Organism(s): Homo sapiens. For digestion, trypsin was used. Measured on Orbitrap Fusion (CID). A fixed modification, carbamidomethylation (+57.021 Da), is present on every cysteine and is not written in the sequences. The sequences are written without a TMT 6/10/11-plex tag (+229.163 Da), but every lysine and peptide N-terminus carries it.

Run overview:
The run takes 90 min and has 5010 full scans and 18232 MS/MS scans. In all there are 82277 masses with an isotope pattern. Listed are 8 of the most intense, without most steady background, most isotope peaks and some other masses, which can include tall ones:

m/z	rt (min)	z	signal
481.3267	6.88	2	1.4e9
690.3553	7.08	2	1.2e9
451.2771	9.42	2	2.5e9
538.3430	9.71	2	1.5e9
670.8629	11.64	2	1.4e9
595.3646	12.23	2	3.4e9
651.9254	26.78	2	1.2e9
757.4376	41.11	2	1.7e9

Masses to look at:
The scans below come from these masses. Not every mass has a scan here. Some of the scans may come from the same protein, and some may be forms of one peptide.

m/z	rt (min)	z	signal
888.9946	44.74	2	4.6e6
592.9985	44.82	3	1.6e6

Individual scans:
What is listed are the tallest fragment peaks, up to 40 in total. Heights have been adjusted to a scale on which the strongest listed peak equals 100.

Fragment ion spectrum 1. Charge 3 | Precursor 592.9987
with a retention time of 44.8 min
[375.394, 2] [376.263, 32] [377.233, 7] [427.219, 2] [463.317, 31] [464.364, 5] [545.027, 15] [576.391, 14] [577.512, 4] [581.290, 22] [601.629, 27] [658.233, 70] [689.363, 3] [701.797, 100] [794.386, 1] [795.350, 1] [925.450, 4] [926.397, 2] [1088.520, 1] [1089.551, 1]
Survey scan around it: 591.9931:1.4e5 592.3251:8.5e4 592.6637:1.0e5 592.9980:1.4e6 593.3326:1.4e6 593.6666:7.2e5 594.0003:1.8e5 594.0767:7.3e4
Fragment matches:
376.263 y1
463.317 y2
576.391 y3
581.290 b3
794.386 b6
925.450 b7
1088.520 b8
Putative IDs:
1. YMGAAAMYLISK: very high, 99%
Source protein: Prostaglandin E synthase 2 (PTGES2, Q9H7Z7)

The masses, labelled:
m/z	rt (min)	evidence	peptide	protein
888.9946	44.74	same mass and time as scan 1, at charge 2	YMGAAAMYLISK	PTGES2
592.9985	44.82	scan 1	YMGAAAMYLISK	PTGES2